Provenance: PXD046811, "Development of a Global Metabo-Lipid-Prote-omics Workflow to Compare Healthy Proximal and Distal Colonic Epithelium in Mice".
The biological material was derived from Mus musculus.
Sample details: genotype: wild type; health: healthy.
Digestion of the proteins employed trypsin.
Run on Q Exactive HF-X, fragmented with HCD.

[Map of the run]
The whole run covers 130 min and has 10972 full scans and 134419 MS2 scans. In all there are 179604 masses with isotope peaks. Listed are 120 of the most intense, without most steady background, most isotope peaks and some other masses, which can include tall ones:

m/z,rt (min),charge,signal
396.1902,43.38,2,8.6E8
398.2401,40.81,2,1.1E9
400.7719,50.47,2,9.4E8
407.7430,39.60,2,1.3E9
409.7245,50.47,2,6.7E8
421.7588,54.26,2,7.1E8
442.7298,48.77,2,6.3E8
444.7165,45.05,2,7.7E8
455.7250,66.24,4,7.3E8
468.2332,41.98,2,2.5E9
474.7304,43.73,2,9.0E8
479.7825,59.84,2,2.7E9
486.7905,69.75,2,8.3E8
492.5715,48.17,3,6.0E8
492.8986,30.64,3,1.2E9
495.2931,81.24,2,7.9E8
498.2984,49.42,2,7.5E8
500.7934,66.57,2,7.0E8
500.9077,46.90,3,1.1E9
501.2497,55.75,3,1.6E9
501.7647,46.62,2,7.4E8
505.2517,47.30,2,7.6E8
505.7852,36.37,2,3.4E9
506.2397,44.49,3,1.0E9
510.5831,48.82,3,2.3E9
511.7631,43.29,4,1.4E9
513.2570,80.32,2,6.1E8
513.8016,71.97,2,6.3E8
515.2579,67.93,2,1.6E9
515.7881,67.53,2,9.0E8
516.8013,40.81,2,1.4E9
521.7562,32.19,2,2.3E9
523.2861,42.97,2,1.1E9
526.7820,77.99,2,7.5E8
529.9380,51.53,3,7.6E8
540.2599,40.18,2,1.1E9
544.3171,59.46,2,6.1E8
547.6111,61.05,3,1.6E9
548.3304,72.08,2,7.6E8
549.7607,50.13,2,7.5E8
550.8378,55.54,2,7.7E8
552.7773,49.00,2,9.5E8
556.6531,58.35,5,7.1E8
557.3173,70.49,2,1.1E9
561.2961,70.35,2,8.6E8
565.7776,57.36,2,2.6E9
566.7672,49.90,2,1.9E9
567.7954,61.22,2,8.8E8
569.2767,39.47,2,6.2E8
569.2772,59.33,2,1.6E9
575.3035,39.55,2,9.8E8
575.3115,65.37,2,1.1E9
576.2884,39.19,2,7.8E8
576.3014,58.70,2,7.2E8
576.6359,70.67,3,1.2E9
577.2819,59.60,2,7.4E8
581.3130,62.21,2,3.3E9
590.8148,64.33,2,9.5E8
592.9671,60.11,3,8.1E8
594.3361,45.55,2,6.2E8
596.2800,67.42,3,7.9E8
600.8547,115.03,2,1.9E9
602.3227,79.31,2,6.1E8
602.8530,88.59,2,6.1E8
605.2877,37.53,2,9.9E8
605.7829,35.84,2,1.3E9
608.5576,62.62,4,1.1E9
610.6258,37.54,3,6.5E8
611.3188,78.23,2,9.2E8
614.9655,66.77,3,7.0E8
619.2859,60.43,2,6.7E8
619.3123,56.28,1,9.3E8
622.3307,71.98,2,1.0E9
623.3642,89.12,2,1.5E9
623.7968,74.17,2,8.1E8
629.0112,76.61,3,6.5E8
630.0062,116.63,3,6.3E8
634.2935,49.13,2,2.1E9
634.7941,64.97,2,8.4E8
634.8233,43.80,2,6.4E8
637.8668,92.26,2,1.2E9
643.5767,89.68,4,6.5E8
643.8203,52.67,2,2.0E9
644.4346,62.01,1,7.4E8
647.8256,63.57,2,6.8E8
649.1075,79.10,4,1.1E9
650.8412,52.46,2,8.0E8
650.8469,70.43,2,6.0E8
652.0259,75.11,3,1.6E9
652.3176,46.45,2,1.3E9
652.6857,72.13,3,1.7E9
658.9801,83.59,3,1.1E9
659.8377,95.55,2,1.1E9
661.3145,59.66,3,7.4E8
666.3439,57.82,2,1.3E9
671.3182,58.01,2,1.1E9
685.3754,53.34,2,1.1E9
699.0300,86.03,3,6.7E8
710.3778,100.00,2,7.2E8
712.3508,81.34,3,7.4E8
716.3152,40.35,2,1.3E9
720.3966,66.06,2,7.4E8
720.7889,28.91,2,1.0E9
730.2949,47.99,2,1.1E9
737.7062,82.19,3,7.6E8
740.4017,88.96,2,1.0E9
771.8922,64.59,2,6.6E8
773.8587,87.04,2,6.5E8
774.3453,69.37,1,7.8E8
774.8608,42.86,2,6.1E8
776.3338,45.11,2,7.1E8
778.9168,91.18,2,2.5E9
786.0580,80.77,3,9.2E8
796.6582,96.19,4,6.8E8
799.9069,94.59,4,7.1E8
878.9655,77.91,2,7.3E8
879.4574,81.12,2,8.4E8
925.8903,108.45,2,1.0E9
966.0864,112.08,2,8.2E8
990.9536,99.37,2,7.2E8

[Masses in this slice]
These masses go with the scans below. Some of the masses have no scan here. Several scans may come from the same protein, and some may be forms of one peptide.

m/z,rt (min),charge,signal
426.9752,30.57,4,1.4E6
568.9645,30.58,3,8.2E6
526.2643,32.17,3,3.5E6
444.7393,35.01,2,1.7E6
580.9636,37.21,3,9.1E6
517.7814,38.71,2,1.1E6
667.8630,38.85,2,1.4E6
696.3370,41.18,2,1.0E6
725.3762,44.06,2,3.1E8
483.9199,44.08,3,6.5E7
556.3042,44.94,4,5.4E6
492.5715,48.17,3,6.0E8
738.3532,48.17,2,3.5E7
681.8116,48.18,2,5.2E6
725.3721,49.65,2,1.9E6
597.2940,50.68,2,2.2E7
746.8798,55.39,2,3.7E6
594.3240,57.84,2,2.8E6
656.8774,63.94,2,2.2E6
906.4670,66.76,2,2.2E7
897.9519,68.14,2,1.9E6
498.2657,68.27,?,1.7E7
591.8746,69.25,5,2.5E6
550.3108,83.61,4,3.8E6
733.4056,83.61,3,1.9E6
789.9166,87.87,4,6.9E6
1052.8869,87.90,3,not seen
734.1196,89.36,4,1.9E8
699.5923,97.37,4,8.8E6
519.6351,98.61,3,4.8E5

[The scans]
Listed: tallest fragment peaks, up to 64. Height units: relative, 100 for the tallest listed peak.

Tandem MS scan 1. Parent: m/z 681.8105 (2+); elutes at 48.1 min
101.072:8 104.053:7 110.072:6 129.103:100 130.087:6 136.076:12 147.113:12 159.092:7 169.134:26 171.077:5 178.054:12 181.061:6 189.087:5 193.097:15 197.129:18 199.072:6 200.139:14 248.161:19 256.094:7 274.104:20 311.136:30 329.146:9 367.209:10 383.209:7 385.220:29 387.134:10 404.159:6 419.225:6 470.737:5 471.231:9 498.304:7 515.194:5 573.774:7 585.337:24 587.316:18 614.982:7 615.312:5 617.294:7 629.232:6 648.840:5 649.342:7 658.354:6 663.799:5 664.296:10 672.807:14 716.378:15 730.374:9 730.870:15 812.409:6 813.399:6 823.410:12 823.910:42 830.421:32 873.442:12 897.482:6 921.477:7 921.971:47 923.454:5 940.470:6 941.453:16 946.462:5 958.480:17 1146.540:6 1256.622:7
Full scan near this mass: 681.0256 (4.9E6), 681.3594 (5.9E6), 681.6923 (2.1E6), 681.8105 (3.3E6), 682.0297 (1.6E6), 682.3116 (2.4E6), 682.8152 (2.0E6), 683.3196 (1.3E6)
Possible identities:
1. ESGMQNMSIHTK (very high, 99%)
Labelled peaks:
129.103 y1-H2O
830.421 y7
385.220 y3
585.337 y5
274.104 b3
248.161 y2
958.480 y8
941.453 y8-NH3
716.378 y6
672.807 precursor-H2O^2
147.113 y1
367.209 y3-H2O
387.134 b4-H2O
471.231 y8-NH3^2
101.072 Q immonium
104.053 M immonium
256.094 b3-H2O
617.294 y11^2
498.304 y4
573.774 y10^2
629.232 b6-H2O
199.072 b2-H2O
110.072 H immonium
404.159 internal-SGMQ
940.470 y8-H2O
1146.540 y10
130.087 y1-NH3
813.399 y7-NH3
812.409 y7-H2O
470.737 y8-H2O^2
515.194 b5-H2O
189.087 a2

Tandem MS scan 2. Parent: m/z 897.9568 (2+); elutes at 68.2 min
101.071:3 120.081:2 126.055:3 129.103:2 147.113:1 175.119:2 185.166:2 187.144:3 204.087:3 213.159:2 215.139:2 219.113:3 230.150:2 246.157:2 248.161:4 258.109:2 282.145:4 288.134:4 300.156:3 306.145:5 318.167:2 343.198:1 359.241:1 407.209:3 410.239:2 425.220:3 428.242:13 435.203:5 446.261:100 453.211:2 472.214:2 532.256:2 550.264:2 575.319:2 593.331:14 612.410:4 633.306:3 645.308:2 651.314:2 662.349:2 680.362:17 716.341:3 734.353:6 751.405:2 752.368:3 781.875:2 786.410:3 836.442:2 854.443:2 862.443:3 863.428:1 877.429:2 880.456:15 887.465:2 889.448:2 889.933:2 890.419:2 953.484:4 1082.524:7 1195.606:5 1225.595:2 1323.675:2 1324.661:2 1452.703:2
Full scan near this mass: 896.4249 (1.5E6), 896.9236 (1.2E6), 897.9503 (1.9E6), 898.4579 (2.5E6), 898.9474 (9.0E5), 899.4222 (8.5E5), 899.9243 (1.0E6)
Possible identities:
1. TLQEQLEN(-nh3)GPNTQLAR (very low, 15%)
2. TLQEQLENGPN(-nh3)TQLAR (very low, 15%)
3. TLQEQLENGPNTQ(-nh3)LAR (very low, 10%)
The doubt is over which residue is modified.
Labelled peaks (top candidate):
1082.524 y10
1195.606 y11
953.484 y9
101.071 Q immonium
187.144 a2
175.119 y1
1452.703 y13
1323.675 y12
215.139 b2
781.875 y14-H2O^2
246.157 y2
889.448 precursor-NH3^2
343.198 b3
359.241 y3

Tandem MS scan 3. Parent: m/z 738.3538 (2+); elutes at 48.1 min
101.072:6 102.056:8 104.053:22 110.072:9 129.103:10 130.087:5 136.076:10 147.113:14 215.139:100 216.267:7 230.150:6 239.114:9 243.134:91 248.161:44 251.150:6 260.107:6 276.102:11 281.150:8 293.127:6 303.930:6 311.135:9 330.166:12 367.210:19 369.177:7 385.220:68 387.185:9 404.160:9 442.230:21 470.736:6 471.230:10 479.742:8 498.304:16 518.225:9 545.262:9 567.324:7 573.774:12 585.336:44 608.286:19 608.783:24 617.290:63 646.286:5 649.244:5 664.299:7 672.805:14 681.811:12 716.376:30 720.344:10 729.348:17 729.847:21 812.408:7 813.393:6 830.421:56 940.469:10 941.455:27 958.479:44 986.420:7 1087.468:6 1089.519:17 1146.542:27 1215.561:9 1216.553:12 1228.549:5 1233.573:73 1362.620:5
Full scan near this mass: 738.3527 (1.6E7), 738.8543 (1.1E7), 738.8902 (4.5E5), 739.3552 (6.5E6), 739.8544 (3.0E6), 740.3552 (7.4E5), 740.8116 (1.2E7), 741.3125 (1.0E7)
Against scan 1, this peptide measures about 113.09 Da heavier. The two peak together, so the shorter may have broken off the longer in the ion source. The peaks in common include scan 1's y4, y5, y6, y7, y8, y10, y10^2 and y11^2. Moved by the same mass: scan 1's b3 to 387.185 (b4 here).
Possible identities:
1. LESGMQNMSIHTK (very high, 99%)
Labelled peaks:
215.139 a2
243.134 b2
1233.573 y11
385.220 y3
617.290 y11^2
830.421 y7
958.479 y8
585.336 y5
248.161 y2
716.376 y6
1146.542 y10
941.455 y8-NH3
608.783 y11-NH3^2
104.053 M immonium
729.847 precursor-NH3^2
367.210 y3-H2O
608.286 y11-H2O^2
729.348 precursor-H2O^2
1089.519 y9
498.304 y4
147.113 y1
672.805 y12-H2O^2
681.811 y12^2
1216.553 y11-NH3
330.166 b3
573.774 y10^2
276.102 internal-SGM
940.469 y8-H2O
129.103 y1-H2O
471.230 y8-NH3^2
110.072 H immonium
518.225 b5
1215.561 y11-H2O
545.262 y9^2
404.160 internal-SGMQ
239.114 internal-HT
387.185 b4
102.056 E immonium
479.742 y8^2
567.324 y5-H2O
369.177 b4-H2O
812.408 y7-H2O
260.107 internal-MQ
230.150 y2-H2O
813.393 y7-NH3
251.150 internal-IH
101.072 Q immonium
470.736 y8-H2O^2
1228.549 b11
130.087 y1-NH3
646.286 b6
1362.620 y12

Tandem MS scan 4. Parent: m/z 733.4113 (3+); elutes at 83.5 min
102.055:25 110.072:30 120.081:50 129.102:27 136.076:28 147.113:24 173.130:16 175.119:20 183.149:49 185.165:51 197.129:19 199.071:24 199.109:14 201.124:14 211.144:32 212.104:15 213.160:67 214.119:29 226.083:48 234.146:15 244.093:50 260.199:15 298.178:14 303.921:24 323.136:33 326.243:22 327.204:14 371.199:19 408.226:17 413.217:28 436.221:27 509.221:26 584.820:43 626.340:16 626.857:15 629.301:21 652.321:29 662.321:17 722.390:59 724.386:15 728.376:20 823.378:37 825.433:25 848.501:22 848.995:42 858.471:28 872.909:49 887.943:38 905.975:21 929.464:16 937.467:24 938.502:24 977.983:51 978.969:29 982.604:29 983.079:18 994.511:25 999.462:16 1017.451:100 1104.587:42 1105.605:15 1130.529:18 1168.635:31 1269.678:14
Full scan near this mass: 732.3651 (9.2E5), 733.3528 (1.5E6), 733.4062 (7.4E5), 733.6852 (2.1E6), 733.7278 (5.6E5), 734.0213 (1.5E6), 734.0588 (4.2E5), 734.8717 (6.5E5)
Possible identities:
1. IPEHDLDPNVTIILKEPVR (low, 50%)
2. AGLGPTFPLHRLVWANRHR (very low, 15%)
More than one sequence is compatible with the scan.
Labelled peaks (top candidate):
183.149 a2
211.144 b2
110.072 H immonium
102.055 E immonium
905.975 b16-NH3^2
175.119 y1
1130.529 b10

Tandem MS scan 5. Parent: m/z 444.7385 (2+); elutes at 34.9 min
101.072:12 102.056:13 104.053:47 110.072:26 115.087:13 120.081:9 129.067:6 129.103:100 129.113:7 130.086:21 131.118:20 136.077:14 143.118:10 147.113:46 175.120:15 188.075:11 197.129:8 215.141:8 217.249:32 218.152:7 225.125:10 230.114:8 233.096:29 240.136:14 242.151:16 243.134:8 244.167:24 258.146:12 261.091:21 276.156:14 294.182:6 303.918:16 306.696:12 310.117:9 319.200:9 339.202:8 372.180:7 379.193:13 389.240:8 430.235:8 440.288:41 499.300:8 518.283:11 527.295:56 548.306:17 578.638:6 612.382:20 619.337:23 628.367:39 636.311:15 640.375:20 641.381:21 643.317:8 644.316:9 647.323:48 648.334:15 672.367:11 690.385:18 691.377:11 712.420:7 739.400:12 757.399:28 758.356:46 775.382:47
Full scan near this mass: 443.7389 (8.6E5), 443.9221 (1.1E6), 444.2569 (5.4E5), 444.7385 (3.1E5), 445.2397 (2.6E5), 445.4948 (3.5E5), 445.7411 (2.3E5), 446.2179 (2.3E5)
Possible identities:
1. IQEELEK (low, 45%)
2. LQEELEK (low, 45%)
Leucine and isoleucine cannot be told apart here.
Labelled peaks (top candidate):
129.103 y1-H2O
647.323 y5
775.382 y6
758.356 y6-NH3
147.113 y1
130.086 y1-NH3
242.151 b2
276.156 y2
102.056 E immonium
379.193 y6-H2O^2
258.146 y2-H2O
101.072 Q immonium
518.283 y4
225.125 b2-NH3
389.240 y3
372.180 internal-EEL
Likely co-fragmented peptide: LREAGIAATQTAK, charge 3, m/z 443.92; its peaks: y2 218.152, y3 319.200, b5 527.295, y5 548.306, b6 640.375

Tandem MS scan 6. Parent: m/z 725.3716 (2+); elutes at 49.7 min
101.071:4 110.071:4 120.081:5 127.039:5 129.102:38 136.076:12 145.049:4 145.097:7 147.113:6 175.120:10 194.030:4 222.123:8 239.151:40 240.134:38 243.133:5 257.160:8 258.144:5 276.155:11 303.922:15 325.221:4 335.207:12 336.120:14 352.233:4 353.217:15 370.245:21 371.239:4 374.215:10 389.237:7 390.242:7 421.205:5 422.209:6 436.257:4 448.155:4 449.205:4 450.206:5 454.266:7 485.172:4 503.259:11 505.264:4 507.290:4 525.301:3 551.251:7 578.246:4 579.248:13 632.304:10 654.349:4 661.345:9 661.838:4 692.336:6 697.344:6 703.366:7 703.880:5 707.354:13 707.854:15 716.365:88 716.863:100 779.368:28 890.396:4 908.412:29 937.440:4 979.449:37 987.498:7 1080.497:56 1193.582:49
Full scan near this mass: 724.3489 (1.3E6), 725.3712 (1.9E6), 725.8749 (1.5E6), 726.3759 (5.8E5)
Possible identities:
1. QKLTAEFEEAQR (very high, 99%)
Labelled peaks:
716.863 precursor-NH3^2
716.365 precursor-H2O^2
1080.497 y9
1193.582 y10
239.151 b2-H2O
240.134 b2-NH3
979.449 y8
908.412 y7
779.368 y6
370.245 b3
353.217 b3-NH3
503.259 y4
632.304 y5
374.215 y3
175.120 y1
661.345 y11^2
257.160 b2
454.266 b4-NH3
120.081 F immonium
101.071 a1
654.349 b6-NH3
352.233 b3-H2O
890.396 y7-H2O
449.205 internal-TAEF
525.301 b5-NH3

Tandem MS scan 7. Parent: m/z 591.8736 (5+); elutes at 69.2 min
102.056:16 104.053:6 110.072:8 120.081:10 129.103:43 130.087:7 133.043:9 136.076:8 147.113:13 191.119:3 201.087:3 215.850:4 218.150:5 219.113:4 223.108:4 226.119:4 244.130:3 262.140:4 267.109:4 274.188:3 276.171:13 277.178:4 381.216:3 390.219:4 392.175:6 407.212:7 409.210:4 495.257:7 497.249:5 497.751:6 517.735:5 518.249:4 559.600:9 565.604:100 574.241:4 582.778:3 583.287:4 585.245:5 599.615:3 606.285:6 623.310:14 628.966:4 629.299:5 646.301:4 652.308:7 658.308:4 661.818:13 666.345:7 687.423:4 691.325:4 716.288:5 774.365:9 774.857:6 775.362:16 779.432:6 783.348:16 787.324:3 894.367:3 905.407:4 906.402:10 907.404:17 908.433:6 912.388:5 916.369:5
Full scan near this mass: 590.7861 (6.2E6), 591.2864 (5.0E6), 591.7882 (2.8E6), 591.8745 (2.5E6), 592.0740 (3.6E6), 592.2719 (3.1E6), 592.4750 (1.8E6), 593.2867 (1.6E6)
Possible identities:
1. EHTSHLEAELEKHMAAASAEC(cam)QNYAK (high, 90%)
Labelled peaks:
129.103 y1-H2O
783.348 y6
102.056 a1
623.310 y5
147.113 y1
133.043 C(cam) immonium
110.072 H immonium
136.076 Y immonium
495.257 y4
130.087 y1-NH3
392.175 y6^2
606.285 y5-NH3
104.053 M immonium
629.299 b17^3
218.150 y2
912.388 y7
517.735 b9^2
267.109 b2
658.308 b18^3
905.407 b8
574.241 b5-H2O
381.216 y3
894.367 y7-H2O

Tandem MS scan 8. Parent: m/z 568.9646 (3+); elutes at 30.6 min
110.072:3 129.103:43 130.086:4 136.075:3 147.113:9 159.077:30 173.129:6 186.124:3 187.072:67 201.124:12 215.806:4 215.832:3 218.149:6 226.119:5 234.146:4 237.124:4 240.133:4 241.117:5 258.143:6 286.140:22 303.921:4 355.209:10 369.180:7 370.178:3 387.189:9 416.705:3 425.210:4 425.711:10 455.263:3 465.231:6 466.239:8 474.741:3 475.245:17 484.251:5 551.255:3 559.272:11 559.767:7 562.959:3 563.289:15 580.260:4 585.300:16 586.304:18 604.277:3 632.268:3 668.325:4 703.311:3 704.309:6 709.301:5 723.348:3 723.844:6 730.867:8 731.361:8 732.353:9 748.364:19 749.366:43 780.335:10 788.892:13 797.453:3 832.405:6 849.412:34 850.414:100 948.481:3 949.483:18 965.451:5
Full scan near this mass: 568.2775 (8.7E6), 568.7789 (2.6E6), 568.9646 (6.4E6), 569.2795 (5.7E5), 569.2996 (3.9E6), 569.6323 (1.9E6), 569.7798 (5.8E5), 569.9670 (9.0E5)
Possible identities:
1. KLQEQLGKAEDGSSSK (high, 90%)
Labelled peaks:
129.103 y1-H2O
563.289 precursor-NH3^3
788.892 y15^2
780.335 y8
732.353 y14^2
147.113 y1
723.844 y14-NH3^2
465.231 y5
709.301 y7
965.451 y10
234.146 y2
580.260 y6
130.086 y1-NH3
668.325 y13^2
562.959 precursor-H2O^3
797.453 b7
723.348 y14-H2O^2
Likely co-fragmented peptide: DAVTYTEHAK, charge 2, m/z 567.78; its peaks: b2 187.072, y2 218.149, b3 286.140, y3 355.209, b4 387.189, y4 484.251, y5 585.300, y6 748.364, y7 849.412, y8 948.481

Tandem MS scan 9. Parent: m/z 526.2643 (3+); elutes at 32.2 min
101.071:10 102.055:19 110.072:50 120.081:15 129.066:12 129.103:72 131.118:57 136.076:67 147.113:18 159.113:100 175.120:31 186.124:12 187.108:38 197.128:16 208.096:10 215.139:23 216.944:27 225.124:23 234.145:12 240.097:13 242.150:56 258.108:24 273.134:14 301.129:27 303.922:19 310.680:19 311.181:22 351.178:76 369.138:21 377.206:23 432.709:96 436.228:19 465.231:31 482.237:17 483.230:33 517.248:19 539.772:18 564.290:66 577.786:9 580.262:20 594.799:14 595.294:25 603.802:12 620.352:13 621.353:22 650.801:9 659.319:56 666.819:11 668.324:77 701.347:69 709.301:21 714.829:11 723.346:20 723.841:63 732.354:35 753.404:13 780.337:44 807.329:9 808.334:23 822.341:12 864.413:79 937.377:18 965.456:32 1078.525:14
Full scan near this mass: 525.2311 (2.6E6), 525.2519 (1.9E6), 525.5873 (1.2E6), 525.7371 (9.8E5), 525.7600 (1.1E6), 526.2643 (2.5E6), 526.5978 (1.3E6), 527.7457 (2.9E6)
Against scan 8, this peptide measures about 128.10 Da lighter. Shared peaks include scan 8's y2, y5, y6, y7, y8, y10, y13^2 and y14^2.
Possible identities:
1. LQEQLGKAEDGSSSK (very high, 99%)
Labelled peaks:
668.324 y13^2
129.103 y1-H2O
723.841 y14-NH3^2
242.150 b2
659.319 y13-H2O^2
780.337 y8
732.354 y14^2
483.230 y10^2
965.456 y10
465.231 y5
595.294 y12-NH3^2
225.124 b2-NH3
709.301 y7
580.262 y6
723.346 y14-H2O^2
102.055 E immonium
539.772 y11^2
147.113 y1
594.799 y12-H2O^2
603.802 y12^2
234.145 y2
101.071 Q immonium

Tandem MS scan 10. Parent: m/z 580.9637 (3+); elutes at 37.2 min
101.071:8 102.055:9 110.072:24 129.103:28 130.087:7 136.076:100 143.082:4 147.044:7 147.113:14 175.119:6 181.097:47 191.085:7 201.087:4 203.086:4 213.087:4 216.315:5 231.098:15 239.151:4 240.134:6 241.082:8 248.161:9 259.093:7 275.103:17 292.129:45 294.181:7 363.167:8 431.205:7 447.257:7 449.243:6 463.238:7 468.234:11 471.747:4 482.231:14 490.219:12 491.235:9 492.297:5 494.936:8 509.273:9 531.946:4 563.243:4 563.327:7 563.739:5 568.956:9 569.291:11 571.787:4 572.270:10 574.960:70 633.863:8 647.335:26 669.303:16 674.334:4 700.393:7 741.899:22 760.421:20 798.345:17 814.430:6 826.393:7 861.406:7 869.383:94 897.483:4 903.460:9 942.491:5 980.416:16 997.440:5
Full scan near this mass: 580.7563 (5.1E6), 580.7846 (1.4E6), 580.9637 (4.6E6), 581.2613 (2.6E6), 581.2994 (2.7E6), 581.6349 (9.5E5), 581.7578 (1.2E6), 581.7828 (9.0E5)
Possible identities:
1. EESEKQLHLAEAQTK (very high, 99%)
Labelled peaks:
574.960 precursor-H2O^3
129.103 y1-H2O
647.335 y6
110.072 H immonium
741.899 y13^2
760.421 y7
231.098 a2
147.113 y1
482.231 b8-H2O^2
248.161 y2
102.055 a1
491.235 b8^2
241.082 b2-H2O
101.071 Q immonium
633.863 y11^2
494.936 y13^3
259.093 b2
130.087 y1-NH3
447.257 y4
826.393 b7-H2O
449.243 y8^2
492.297 internal-QLHL
897.483 y8
674.334 b12-H2O^2
Likely co-fragmented peptide: YQAEC(cam)SQFK, charge 2, m/z 580.75; its peaks: b2 292.129, y2 294.181, b3 363.167, y4 509.273, y5 669.303, y6 798.345, y7 869.383, y8 997.440

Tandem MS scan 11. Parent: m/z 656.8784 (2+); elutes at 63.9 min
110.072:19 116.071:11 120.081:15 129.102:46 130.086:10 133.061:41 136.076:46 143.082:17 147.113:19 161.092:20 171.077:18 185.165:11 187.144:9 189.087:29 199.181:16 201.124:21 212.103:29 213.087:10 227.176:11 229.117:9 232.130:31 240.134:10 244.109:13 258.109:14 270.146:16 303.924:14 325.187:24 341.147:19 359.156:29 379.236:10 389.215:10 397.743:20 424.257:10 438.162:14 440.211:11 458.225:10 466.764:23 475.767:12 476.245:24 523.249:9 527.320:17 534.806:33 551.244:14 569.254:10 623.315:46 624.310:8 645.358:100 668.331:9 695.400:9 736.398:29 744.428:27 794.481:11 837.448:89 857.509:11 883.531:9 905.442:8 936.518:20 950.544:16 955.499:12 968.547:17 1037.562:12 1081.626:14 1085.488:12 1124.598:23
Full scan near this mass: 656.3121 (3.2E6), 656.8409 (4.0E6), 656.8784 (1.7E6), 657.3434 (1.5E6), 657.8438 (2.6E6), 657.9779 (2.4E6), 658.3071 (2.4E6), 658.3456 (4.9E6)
Possible identities:
1. VAKVEPAVSSIVN (high, 90%)
Labelled peaks:
133.061 y1
232.130 y2
397.743 b8^2
527.320 b5
968.547 b10
1081.626 b11
475.767 b10-H2O^2
794.481 b8

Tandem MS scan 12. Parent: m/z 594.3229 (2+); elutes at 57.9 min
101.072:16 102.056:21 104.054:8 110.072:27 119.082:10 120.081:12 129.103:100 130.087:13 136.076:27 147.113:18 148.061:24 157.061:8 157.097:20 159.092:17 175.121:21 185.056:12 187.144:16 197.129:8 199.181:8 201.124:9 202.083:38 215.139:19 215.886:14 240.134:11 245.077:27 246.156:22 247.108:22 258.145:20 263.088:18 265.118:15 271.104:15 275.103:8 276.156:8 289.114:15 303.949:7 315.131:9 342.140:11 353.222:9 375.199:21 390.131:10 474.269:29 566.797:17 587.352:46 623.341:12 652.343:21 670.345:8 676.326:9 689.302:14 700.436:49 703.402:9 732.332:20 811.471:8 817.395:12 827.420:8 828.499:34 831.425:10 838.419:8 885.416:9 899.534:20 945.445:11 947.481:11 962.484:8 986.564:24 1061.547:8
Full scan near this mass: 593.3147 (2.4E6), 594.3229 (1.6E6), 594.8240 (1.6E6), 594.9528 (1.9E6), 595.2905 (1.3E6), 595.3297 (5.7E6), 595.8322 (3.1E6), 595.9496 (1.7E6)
Possible identities:
1. SNSAQLLVEAR (very high, 99%)
Labelled peaks:
700.436 y6
587.352 y5
202.083 b2
828.499 y7
474.269 y4
986.564 y9
246.156 y2
375.199 y3
102.056 E immonium
175.121 y1
899.534 y8
101.072 Q immonium
271.104 b3-H2O
289.114 b3
185.056 b2-NH3
342.140 b4-H2O
811.471 y7-NH3

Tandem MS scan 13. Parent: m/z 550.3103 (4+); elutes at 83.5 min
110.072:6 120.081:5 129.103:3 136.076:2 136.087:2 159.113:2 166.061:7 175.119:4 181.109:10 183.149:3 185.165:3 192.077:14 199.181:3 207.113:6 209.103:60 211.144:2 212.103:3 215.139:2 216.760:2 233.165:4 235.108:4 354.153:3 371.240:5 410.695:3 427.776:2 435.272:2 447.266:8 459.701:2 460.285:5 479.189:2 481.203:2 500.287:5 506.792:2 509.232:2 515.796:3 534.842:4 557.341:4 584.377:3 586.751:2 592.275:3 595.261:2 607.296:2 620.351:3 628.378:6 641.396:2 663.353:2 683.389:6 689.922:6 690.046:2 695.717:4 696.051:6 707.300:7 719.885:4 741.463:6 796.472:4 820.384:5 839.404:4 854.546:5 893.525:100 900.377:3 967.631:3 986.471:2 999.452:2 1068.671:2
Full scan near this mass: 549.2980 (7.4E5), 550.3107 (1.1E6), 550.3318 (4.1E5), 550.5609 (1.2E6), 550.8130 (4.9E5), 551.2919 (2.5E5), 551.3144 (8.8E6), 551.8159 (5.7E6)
Possible identities:
1. IPEHDLDPNVTIILKEPVR (high, 95%)
Labelled peaks:
707.300 internal-PEHDLD
628.378 y5
689.922 y12^2
741.463 y6
110.072 H immonium
696.051 y18^3 iso1
820.384 b7
854.546 y7
460.285 y12^3
500.287 y4
371.240 y3
175.119 y1
534.842 y9^2
695.717 y18^3
592.275 b5
584.377 y10^2
183.149 a2
967.631 y8
620.351 y16^3
410.695 b7^2
481.203 internal-HDLD
1068.671 y9
211.144 b2
479.189 internal-PEHD
641.396 y11^2
427.776 y7^2
607.296 b11-H2O^2

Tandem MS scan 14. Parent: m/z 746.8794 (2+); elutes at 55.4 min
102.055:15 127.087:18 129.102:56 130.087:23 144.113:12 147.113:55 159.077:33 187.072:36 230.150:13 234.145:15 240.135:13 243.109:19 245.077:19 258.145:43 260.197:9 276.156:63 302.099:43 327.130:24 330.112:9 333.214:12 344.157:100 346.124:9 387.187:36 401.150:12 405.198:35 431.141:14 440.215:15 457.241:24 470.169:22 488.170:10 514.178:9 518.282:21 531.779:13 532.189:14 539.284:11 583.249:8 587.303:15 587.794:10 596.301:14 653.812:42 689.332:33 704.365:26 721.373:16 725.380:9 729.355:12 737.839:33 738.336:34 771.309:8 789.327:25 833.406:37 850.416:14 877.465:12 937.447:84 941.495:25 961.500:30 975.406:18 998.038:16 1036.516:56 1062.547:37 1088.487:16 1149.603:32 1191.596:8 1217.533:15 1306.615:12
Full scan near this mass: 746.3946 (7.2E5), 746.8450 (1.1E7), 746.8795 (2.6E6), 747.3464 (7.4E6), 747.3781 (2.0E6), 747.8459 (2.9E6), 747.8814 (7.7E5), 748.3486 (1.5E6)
Possible identities:
1. DGK(carb)LVSESSDVVSK (moderate, 65%)
2. (carb)-DGKLVSESSDVVSK (very low, 25%)
The doubt is over which residue is modified.
Labelled peaks (top candidate):
344.157 b3
937.447 y9
1036.516 y10
129.102 y1-H2O
147.113 y1
1149.603 y11
457.241 b4
327.130 b3-NH3
130.087 y1-NH3
721.373 y7
440.215 b4-NH3
234.145 y2
102.055 E immonium
850.416 y8
333.214 y3
539.284 b5-NH3

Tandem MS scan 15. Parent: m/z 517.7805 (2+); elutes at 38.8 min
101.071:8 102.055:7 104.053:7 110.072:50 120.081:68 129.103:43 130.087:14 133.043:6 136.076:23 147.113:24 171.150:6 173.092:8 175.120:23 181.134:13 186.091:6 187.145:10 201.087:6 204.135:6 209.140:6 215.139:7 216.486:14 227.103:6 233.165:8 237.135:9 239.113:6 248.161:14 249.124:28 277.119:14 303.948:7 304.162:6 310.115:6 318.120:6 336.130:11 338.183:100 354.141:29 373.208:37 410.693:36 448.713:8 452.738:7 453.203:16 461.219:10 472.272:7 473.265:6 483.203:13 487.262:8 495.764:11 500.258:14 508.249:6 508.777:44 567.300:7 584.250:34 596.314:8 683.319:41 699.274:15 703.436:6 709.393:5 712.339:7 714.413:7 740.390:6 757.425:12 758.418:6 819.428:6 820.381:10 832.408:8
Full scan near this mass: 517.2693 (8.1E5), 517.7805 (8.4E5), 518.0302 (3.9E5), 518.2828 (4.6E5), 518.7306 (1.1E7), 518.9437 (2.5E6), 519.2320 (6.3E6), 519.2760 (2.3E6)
Possible identities:
1. EAMKDVITK (high, 90%)
Labelled peaks:
508.777 precursor-H2O^2
129.103 y1-H2O
147.113 y1
130.087 y1-NH3
248.161 y2
173.092 a2
104.053 M immonium
102.055 a1
201.087 b2
703.436 y6
Likely co-fragmented peptide: DTHVMDYR, charge 2, m/z 518.73; its peaks: y1 175.120, y2 338.183, b3 354.141, b5 584.250, y5 683.319, b6 699.274, y6 820.381

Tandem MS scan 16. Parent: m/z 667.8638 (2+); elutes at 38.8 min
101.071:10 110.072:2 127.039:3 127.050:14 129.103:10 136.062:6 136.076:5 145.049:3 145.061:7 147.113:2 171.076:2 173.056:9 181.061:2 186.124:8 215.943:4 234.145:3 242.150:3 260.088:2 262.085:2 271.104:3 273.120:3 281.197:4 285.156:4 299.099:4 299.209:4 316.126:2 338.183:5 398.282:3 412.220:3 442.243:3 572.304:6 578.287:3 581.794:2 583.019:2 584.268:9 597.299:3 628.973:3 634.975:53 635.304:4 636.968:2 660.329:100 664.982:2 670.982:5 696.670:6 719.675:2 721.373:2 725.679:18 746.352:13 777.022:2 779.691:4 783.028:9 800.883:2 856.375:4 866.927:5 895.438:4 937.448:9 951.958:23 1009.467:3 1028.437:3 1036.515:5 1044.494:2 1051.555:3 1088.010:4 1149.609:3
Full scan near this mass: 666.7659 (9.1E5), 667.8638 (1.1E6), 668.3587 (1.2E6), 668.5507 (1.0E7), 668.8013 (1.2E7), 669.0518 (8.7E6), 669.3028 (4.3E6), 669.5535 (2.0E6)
Possible identities:
1. GKLVSESSDVVSK (moderate, 80%)
Labelled peaks:
129.103 y1-H2O
937.448 y9
186.124 b2
1036.515 y10
299.209 b3
281.197 b3-H2O
1149.609 y11
234.145 y2
721.373 y7
147.113 y1

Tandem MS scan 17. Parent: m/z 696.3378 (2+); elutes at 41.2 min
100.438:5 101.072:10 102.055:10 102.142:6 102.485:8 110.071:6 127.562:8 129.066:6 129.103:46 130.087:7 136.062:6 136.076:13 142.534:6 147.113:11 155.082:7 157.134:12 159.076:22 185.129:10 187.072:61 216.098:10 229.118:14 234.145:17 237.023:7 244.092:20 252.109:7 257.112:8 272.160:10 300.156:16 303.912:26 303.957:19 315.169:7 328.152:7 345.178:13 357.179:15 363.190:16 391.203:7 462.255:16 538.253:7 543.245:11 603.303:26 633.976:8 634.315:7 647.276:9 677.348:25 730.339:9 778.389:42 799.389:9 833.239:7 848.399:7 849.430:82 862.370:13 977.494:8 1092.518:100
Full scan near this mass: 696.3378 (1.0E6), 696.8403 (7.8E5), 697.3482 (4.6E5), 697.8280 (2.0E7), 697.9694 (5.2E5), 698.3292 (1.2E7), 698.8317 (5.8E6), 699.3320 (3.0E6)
Possible identities:
1. DALN(deam)QATSQVESK (very high, 98%)
Labelled peaks:
1092.518 y10
849.430 y8
187.072 b2
129.103 y1-H2O
778.389 y7
603.303 y11^2
677.348 y6
159.076 a2
244.092 internal-N(deam)Q
234.145 y2
300.156 b3
462.255 y4
363.190 y3
357.179 internal-LN(deam)Q
229.118 internal-LN(deam)
345.178 y3-H2O
157.134 internal-AL-CO
543.245 b5
147.113 y1
185.129 internal-AL
101.072 Q immonium
216.098 internal-SQ
102.055 E immonium
272.160 a3
977.494 y9
538.253 y10-NH3^2
315.169 internal-SQV
130.087 y1-NH3

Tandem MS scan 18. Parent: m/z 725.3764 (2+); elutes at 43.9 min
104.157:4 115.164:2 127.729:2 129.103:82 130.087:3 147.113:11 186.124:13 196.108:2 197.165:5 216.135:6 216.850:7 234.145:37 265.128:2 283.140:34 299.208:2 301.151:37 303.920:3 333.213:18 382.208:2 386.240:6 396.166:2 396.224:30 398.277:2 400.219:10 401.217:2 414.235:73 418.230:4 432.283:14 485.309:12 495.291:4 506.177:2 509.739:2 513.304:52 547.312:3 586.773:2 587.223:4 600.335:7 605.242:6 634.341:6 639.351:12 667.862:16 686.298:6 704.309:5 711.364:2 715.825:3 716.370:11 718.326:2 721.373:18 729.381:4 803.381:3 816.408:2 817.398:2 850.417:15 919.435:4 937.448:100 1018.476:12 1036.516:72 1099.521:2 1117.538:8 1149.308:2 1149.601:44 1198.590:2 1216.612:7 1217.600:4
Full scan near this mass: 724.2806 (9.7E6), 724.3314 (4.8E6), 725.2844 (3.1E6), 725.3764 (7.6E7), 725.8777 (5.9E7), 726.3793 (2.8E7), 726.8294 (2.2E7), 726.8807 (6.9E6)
Possible identities:
1. DGKLVSESSDVVSK (very high, 99%)
Labelled peaks:
937.448 y9
129.103 y1-H2O
414.235 b4
1036.516 y10
513.304 b5
1149.601 y11
234.145 y2
301.151 b3
283.140 b3-H2O
396.224 b4-H2O
721.373 y7
333.213 y3
667.862 y13^2
850.417 y8
432.283 y4
186.124 internal-GK
639.351 y12^2
1018.476 b10
485.309 a5
716.370 precursor-H2O^2
147.113 y1
1117.538 b11
1216.612 b12
600.335 b6
634.341 y6
216.135 y2-H2O
386.240 a4
729.381 b7
919.435 y9-H2O
495.291 b5-H2O
130.087 y1-NH3
547.312 y5
398.277 internal-GKLV
1198.590 b12-H2O
816.408 b8
299.208 internal-GKL
1099.521 b11-H2O
509.739 b10^2
711.364 b7-H2O

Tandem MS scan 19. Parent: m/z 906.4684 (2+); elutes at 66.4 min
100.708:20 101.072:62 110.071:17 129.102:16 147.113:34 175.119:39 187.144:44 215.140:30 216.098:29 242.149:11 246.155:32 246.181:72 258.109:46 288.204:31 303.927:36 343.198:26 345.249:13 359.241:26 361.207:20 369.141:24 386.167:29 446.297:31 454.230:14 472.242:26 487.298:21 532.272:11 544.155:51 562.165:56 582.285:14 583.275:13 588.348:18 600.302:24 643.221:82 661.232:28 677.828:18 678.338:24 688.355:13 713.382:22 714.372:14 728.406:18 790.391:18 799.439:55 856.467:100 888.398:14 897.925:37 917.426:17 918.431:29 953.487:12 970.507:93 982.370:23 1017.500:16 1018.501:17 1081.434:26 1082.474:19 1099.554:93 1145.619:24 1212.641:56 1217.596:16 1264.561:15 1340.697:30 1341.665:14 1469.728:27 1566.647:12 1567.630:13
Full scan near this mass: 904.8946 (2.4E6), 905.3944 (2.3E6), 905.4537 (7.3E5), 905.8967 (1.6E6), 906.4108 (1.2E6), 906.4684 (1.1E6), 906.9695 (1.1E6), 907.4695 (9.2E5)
Possible identities:
1. TLQEQLENGPNTQLAR (very high, 99%)
Labelled peaks:
856.467 y8
970.507 y9
1099.554 y10
101.072 Q immonium
1212.641 y11
799.439 y7
258.109 internal-QE
187.144 a2
175.119 y1
246.155 y2
1340.697 y12
215.140 b2
386.167 internal-QEQ
216.098 internal-NT
1469.728 y13
472.242 b4
343.198 b3
359.241 y3
600.302 b5
713.382 b6
487.298 y4
790.391 y14-H2O^2
588.348 y5
582.285 b5-H2O
454.230 b4-H2O
583.275 b5-NH3
953.487 y9-NH3
242.149 internal-LQ

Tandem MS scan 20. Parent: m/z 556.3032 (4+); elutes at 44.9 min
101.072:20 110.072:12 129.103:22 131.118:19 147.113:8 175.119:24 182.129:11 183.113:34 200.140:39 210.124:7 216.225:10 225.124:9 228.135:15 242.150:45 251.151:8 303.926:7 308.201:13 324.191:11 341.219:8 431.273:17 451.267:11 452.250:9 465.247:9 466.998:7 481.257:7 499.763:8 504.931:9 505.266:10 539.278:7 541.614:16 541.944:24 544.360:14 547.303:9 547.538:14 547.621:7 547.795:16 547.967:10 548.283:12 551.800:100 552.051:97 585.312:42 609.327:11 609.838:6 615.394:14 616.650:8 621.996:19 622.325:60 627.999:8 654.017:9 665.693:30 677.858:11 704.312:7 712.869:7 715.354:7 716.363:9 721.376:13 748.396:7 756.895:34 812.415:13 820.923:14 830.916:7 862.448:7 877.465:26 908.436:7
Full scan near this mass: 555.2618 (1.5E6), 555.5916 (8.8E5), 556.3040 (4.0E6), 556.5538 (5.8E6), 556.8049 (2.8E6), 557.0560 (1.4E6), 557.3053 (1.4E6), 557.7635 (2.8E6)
Possible identities:
1. QVLQLQASHKESEEALQKR (very high, 99%)
Labelled peaks:
551.800 precursor-H2O^4
552.051 precursor-NH3^4
242.150 internal-LQ
585.312 y15^3
200.140 a2
756.895 y13^2
665.693 y17^3
877.465 y15^2
175.119 y1
101.072 a1
431.273 y3
228.135 b2
544.360 y4
615.394 y5
820.923 y14^2
721.376 y12^2
308.201 y5^2
812.415 y14-NH3^2
110.072 H immonium
451.267 b4-H2O
609.327 y10^2
324.191 b3-NH3
677.858 y11^2
505.266 y13^3 iso1
504.931 y13^3
452.250 b4-NH3
627.999 y16^3
341.219 b3
210.124 b2-H2O
830.916 b15-H2O^2
481.257 y12^3
547.621 y14^3

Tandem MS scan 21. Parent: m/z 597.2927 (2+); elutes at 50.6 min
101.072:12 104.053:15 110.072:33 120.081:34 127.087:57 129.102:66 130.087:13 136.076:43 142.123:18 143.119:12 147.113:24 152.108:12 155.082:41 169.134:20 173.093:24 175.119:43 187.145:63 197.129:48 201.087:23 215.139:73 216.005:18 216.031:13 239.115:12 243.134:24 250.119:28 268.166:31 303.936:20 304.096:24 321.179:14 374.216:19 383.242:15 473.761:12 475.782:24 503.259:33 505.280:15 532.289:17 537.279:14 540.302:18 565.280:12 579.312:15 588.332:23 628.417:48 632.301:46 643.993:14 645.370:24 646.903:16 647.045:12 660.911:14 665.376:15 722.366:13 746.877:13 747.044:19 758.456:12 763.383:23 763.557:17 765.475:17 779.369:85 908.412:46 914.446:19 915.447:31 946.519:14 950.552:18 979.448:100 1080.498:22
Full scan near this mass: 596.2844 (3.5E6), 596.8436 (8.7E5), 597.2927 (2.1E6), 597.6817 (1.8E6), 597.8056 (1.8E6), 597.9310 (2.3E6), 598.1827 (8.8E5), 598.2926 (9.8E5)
Relative to scan 6, the neutral mass is about 256.16 Da lighter. The peaks in common include scan 6's y1, y3, y4, y5, y6, y7, y8 and y9.
Possible identities:
1. LTAEFEEAQR (very high, 99%)
Labelled peaks:
979.448 y8
779.369 y6
215.139 b2
187.145 a2
197.129 b2-H2O
632.301 y5
908.412 y7
175.119 y1
120.081 F immonium
503.259 y4
268.166 b3-H2O
1080.498 y9
374.216 y3
101.072 Q immonium

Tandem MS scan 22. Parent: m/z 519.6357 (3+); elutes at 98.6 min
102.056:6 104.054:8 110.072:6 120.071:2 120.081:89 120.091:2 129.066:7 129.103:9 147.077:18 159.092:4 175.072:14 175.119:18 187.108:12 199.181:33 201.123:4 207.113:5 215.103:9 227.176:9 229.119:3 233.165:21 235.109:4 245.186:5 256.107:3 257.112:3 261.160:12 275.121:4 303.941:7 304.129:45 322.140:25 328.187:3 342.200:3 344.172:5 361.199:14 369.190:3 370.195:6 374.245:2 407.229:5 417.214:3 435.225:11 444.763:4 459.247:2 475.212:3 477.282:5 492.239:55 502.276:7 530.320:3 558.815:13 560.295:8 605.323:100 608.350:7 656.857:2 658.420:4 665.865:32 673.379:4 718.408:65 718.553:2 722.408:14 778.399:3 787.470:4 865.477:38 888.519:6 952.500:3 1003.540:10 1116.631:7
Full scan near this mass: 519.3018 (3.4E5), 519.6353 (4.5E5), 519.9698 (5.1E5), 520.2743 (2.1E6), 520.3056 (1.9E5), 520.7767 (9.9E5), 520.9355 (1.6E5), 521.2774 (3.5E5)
Possible identities:
1. LLDVLDTEKELLR (very high, 99%)
Labelled peaks:
199.181 a2
665.865 y11^2
175.119 y1
722.408 y12^2
558.815 y9^2
1003.540 y8
227.176 b2
502.276 y8^2
608.350 y10^2
1116.631 y9
102.056 E immonium
888.519 y7
444.763 y7^2
787.470 y6
658.420 y5
328.187 internal-LDV
342.200 b3
530.320 y4
656.857 y11-H2O^2
Likely co-fragmented peptide: SSFLIMWR, charge 2, m/z 520.27; its peaks: b2 175.072, b3 322.140, y2 361.199, b4 435.225, y3 492.239, y4 605.323, y5 718.408, y6 865.477

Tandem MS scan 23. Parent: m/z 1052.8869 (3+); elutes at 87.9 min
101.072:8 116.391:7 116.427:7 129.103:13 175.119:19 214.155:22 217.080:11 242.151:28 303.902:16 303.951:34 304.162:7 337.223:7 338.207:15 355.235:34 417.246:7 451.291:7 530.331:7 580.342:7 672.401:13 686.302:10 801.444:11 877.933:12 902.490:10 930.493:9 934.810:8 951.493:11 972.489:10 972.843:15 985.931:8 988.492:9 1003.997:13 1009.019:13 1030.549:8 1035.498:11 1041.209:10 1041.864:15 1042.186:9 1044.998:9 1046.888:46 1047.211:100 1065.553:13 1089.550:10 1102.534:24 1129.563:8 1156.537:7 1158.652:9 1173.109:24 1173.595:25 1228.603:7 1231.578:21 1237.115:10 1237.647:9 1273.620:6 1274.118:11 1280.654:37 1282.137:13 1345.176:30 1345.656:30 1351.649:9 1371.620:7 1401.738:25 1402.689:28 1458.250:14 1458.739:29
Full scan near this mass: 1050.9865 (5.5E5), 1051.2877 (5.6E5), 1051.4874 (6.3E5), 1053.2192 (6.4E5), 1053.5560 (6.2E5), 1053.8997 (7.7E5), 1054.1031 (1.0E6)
Possible identities:
1. QLLLESQSQLDEAKSEAQKQSDELALVR (very high, 99%)
Labelled peaks:
1047.211 precursor-NH3^3
1046.888 precursor-H2O^3
1280.654 y23^2
355.235 b3
1345.176 y24^2
242.151 b2
1173.109 y21^2
214.155 a2
175.119 y1
338.207 b3-NH3
1458.250 y26^2
1065.553 y19^2
1009.019 y18^2
951.493 y17^2
902.490 y8
1237.115 y22^2
1237.647 b11-H2O
1158.652 y10
1030.549 y9
101.072 a1
1129.563 y20^2
934.810 y25^3
1228.603 y22-NH3^2
580.342 b5-NH3
337.223 b3-H2O
451.291 b4-NH3

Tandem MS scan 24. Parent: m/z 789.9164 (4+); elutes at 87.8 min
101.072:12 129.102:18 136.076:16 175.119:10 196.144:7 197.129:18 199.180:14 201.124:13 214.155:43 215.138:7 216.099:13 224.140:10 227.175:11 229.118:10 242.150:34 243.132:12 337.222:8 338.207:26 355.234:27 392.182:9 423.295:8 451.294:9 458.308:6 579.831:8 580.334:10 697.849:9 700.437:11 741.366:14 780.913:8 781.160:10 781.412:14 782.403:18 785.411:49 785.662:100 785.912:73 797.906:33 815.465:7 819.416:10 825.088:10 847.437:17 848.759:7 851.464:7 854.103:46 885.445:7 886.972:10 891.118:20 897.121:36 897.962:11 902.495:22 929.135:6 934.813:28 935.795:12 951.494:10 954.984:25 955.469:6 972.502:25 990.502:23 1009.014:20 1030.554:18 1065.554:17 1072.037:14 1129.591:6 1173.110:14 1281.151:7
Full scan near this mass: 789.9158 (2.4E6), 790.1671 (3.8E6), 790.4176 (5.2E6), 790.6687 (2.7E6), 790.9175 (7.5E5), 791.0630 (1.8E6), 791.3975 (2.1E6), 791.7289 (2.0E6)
Same neutral mass as scan 23, in a different charge state and at about the same time. Shared peaks include that scan's y1, y8, y9, y17^2, y18^2, y19^2, y21^2 and y25^3.
Possible identities:
1. QLLLESQSQLDEAKSEAQKQSDELALVR (very high, 99%)
Labelled peaks:
785.662 precursor-NH3^4
785.912 precursor-NH3^4 iso1
785.411 precursor-H2O^4
854.103 y23^3
214.155 a2
897.121 y24^3
242.150 b2
934.813 y25^3
355.234 b3
338.207 b3-NH3
972.502 y26^3
902.495 y8
1009.014 y18^2
1030.554 y9
782.403 y21^3
1065.554 y19^2
199.180 internal-LL-CO
1173.110 y21^2
781.412 b21^3
216.099 internal-SQ
201.124 internal-LD-CO
101.072 a1
227.175 internal-LL
700.437 y6
229.118 internal-LD
175.119 y1
580.334 b5-NH3
825.088 y22^3
886.972 y16^2
224.140 b2-H2O
951.494 y17^2
451.294 b4-NH3
337.222 b3-H2O
579.831 y10^2
851.464 y15^2
815.465 y7
458.308 y4
1129.591 y20^2

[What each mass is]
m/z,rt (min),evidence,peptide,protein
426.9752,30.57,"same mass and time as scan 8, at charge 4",KLQEQLGKAEDGSSSK,Rrbp1
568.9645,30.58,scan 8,KLQEQLGKAEDGSSSK,Rrbp1
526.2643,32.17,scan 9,LQEQLGKAEDGSSSK,Rrbp1
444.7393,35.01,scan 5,IQEELEK (I or L uncertain),Rrbp1 (or a close relative)
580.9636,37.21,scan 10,EESEKQLHLAEAQTK,Rrbp1
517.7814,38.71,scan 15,EAMKDVITK,Ccdc91
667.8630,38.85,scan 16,GKLVSESSDVVSK (uncertain),"Krt8 (or a close relative), if the peptide is right"
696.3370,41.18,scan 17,DALN(deam)QATSQVESK,Rrbp1
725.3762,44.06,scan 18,DGKLVSESSDVVSK,Krt8 (or a close relative)
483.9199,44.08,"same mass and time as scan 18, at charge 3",DGKLVSESSDVVSK,Krt8 (or a close relative)
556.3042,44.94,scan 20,QVLQLQASHKESEEALQKR,Rrbp1
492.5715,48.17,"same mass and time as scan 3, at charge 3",LESGMQNMSIHTK,Krt8 (or a close relative)
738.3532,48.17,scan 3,LESGMQNMSIHTK,Krt8 (or a close relative)
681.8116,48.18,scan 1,ESGMQNMSIHTK,Krt8 (or a close relative)
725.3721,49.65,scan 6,QKLTAEFEEAQR,Rrbp1
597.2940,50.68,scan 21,LTAEFEEAQR,Rrbp1
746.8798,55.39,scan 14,DGK(carb)LVSESSDVVSK (site uncertain),Krt8 (or a close relative)
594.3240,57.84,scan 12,SNSAQLLVEAR,Arih2
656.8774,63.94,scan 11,VAKVEPAVSSIVN,Rrbp1
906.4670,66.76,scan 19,TLQEQLENGPNTQLAR,Rrbp1
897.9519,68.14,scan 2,TLQEQLEN(-nh3)GPNTQLAR (only a guess),"Rrbp1, if the peptide is right"
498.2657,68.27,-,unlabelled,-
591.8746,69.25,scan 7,EHTSHLEAELEKHMAAASAEC(cam)QNYAK,Rrbp1
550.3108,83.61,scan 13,IPEHDLDPNVTIILKEPVR,Rrbp1
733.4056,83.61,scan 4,IPEHDLDPNVTIILKEPVR (uncertain),"Rrbp1, if the peptide is right"
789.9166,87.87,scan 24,QLLLESQSQLDEAKSEAQKQSDELALVR,Rrbp1
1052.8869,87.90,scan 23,QLLLESQSQLDEAKSEAQKQSDELALVR,Rrbp1
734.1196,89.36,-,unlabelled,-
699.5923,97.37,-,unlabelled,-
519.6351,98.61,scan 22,LLDVLDTEKELLR,Ccdc91

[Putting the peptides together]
- Scans 1, 3, 14 and 18: 3 peptides of Keratin, type II cytoskeletal 8 (Krt8, P11679). These scans cover residues 408-420 and 477-490 of its 490 residues. Scan 16 may belong here too.
- Scans 5, 6, 7, 8, 9, 10, 11, 13, 17, 19, 20, 21, 23 and 24: 13 peptides of Ribosome-binding protein 1 (Rrbp1, Q99PL5). These scans cover residues 83-101, 146-158, 985-1000, 1010-1022, 1068-1086, 1250-1264, 1395-1420, 1427-1454, 1504-1515, 1520-1526 and 1585-1600 of its 1605 residues. 1 of the peptides could also come from a close relative. Scans 2 and 4 may belong here too.
- Scans 15 and 22: 2 peptides of Coiled-coil domain-containing protein 91 (Ccdc91, Q9D8L5). These scans cover residues 259-271 and 313-321 of its 442 residues.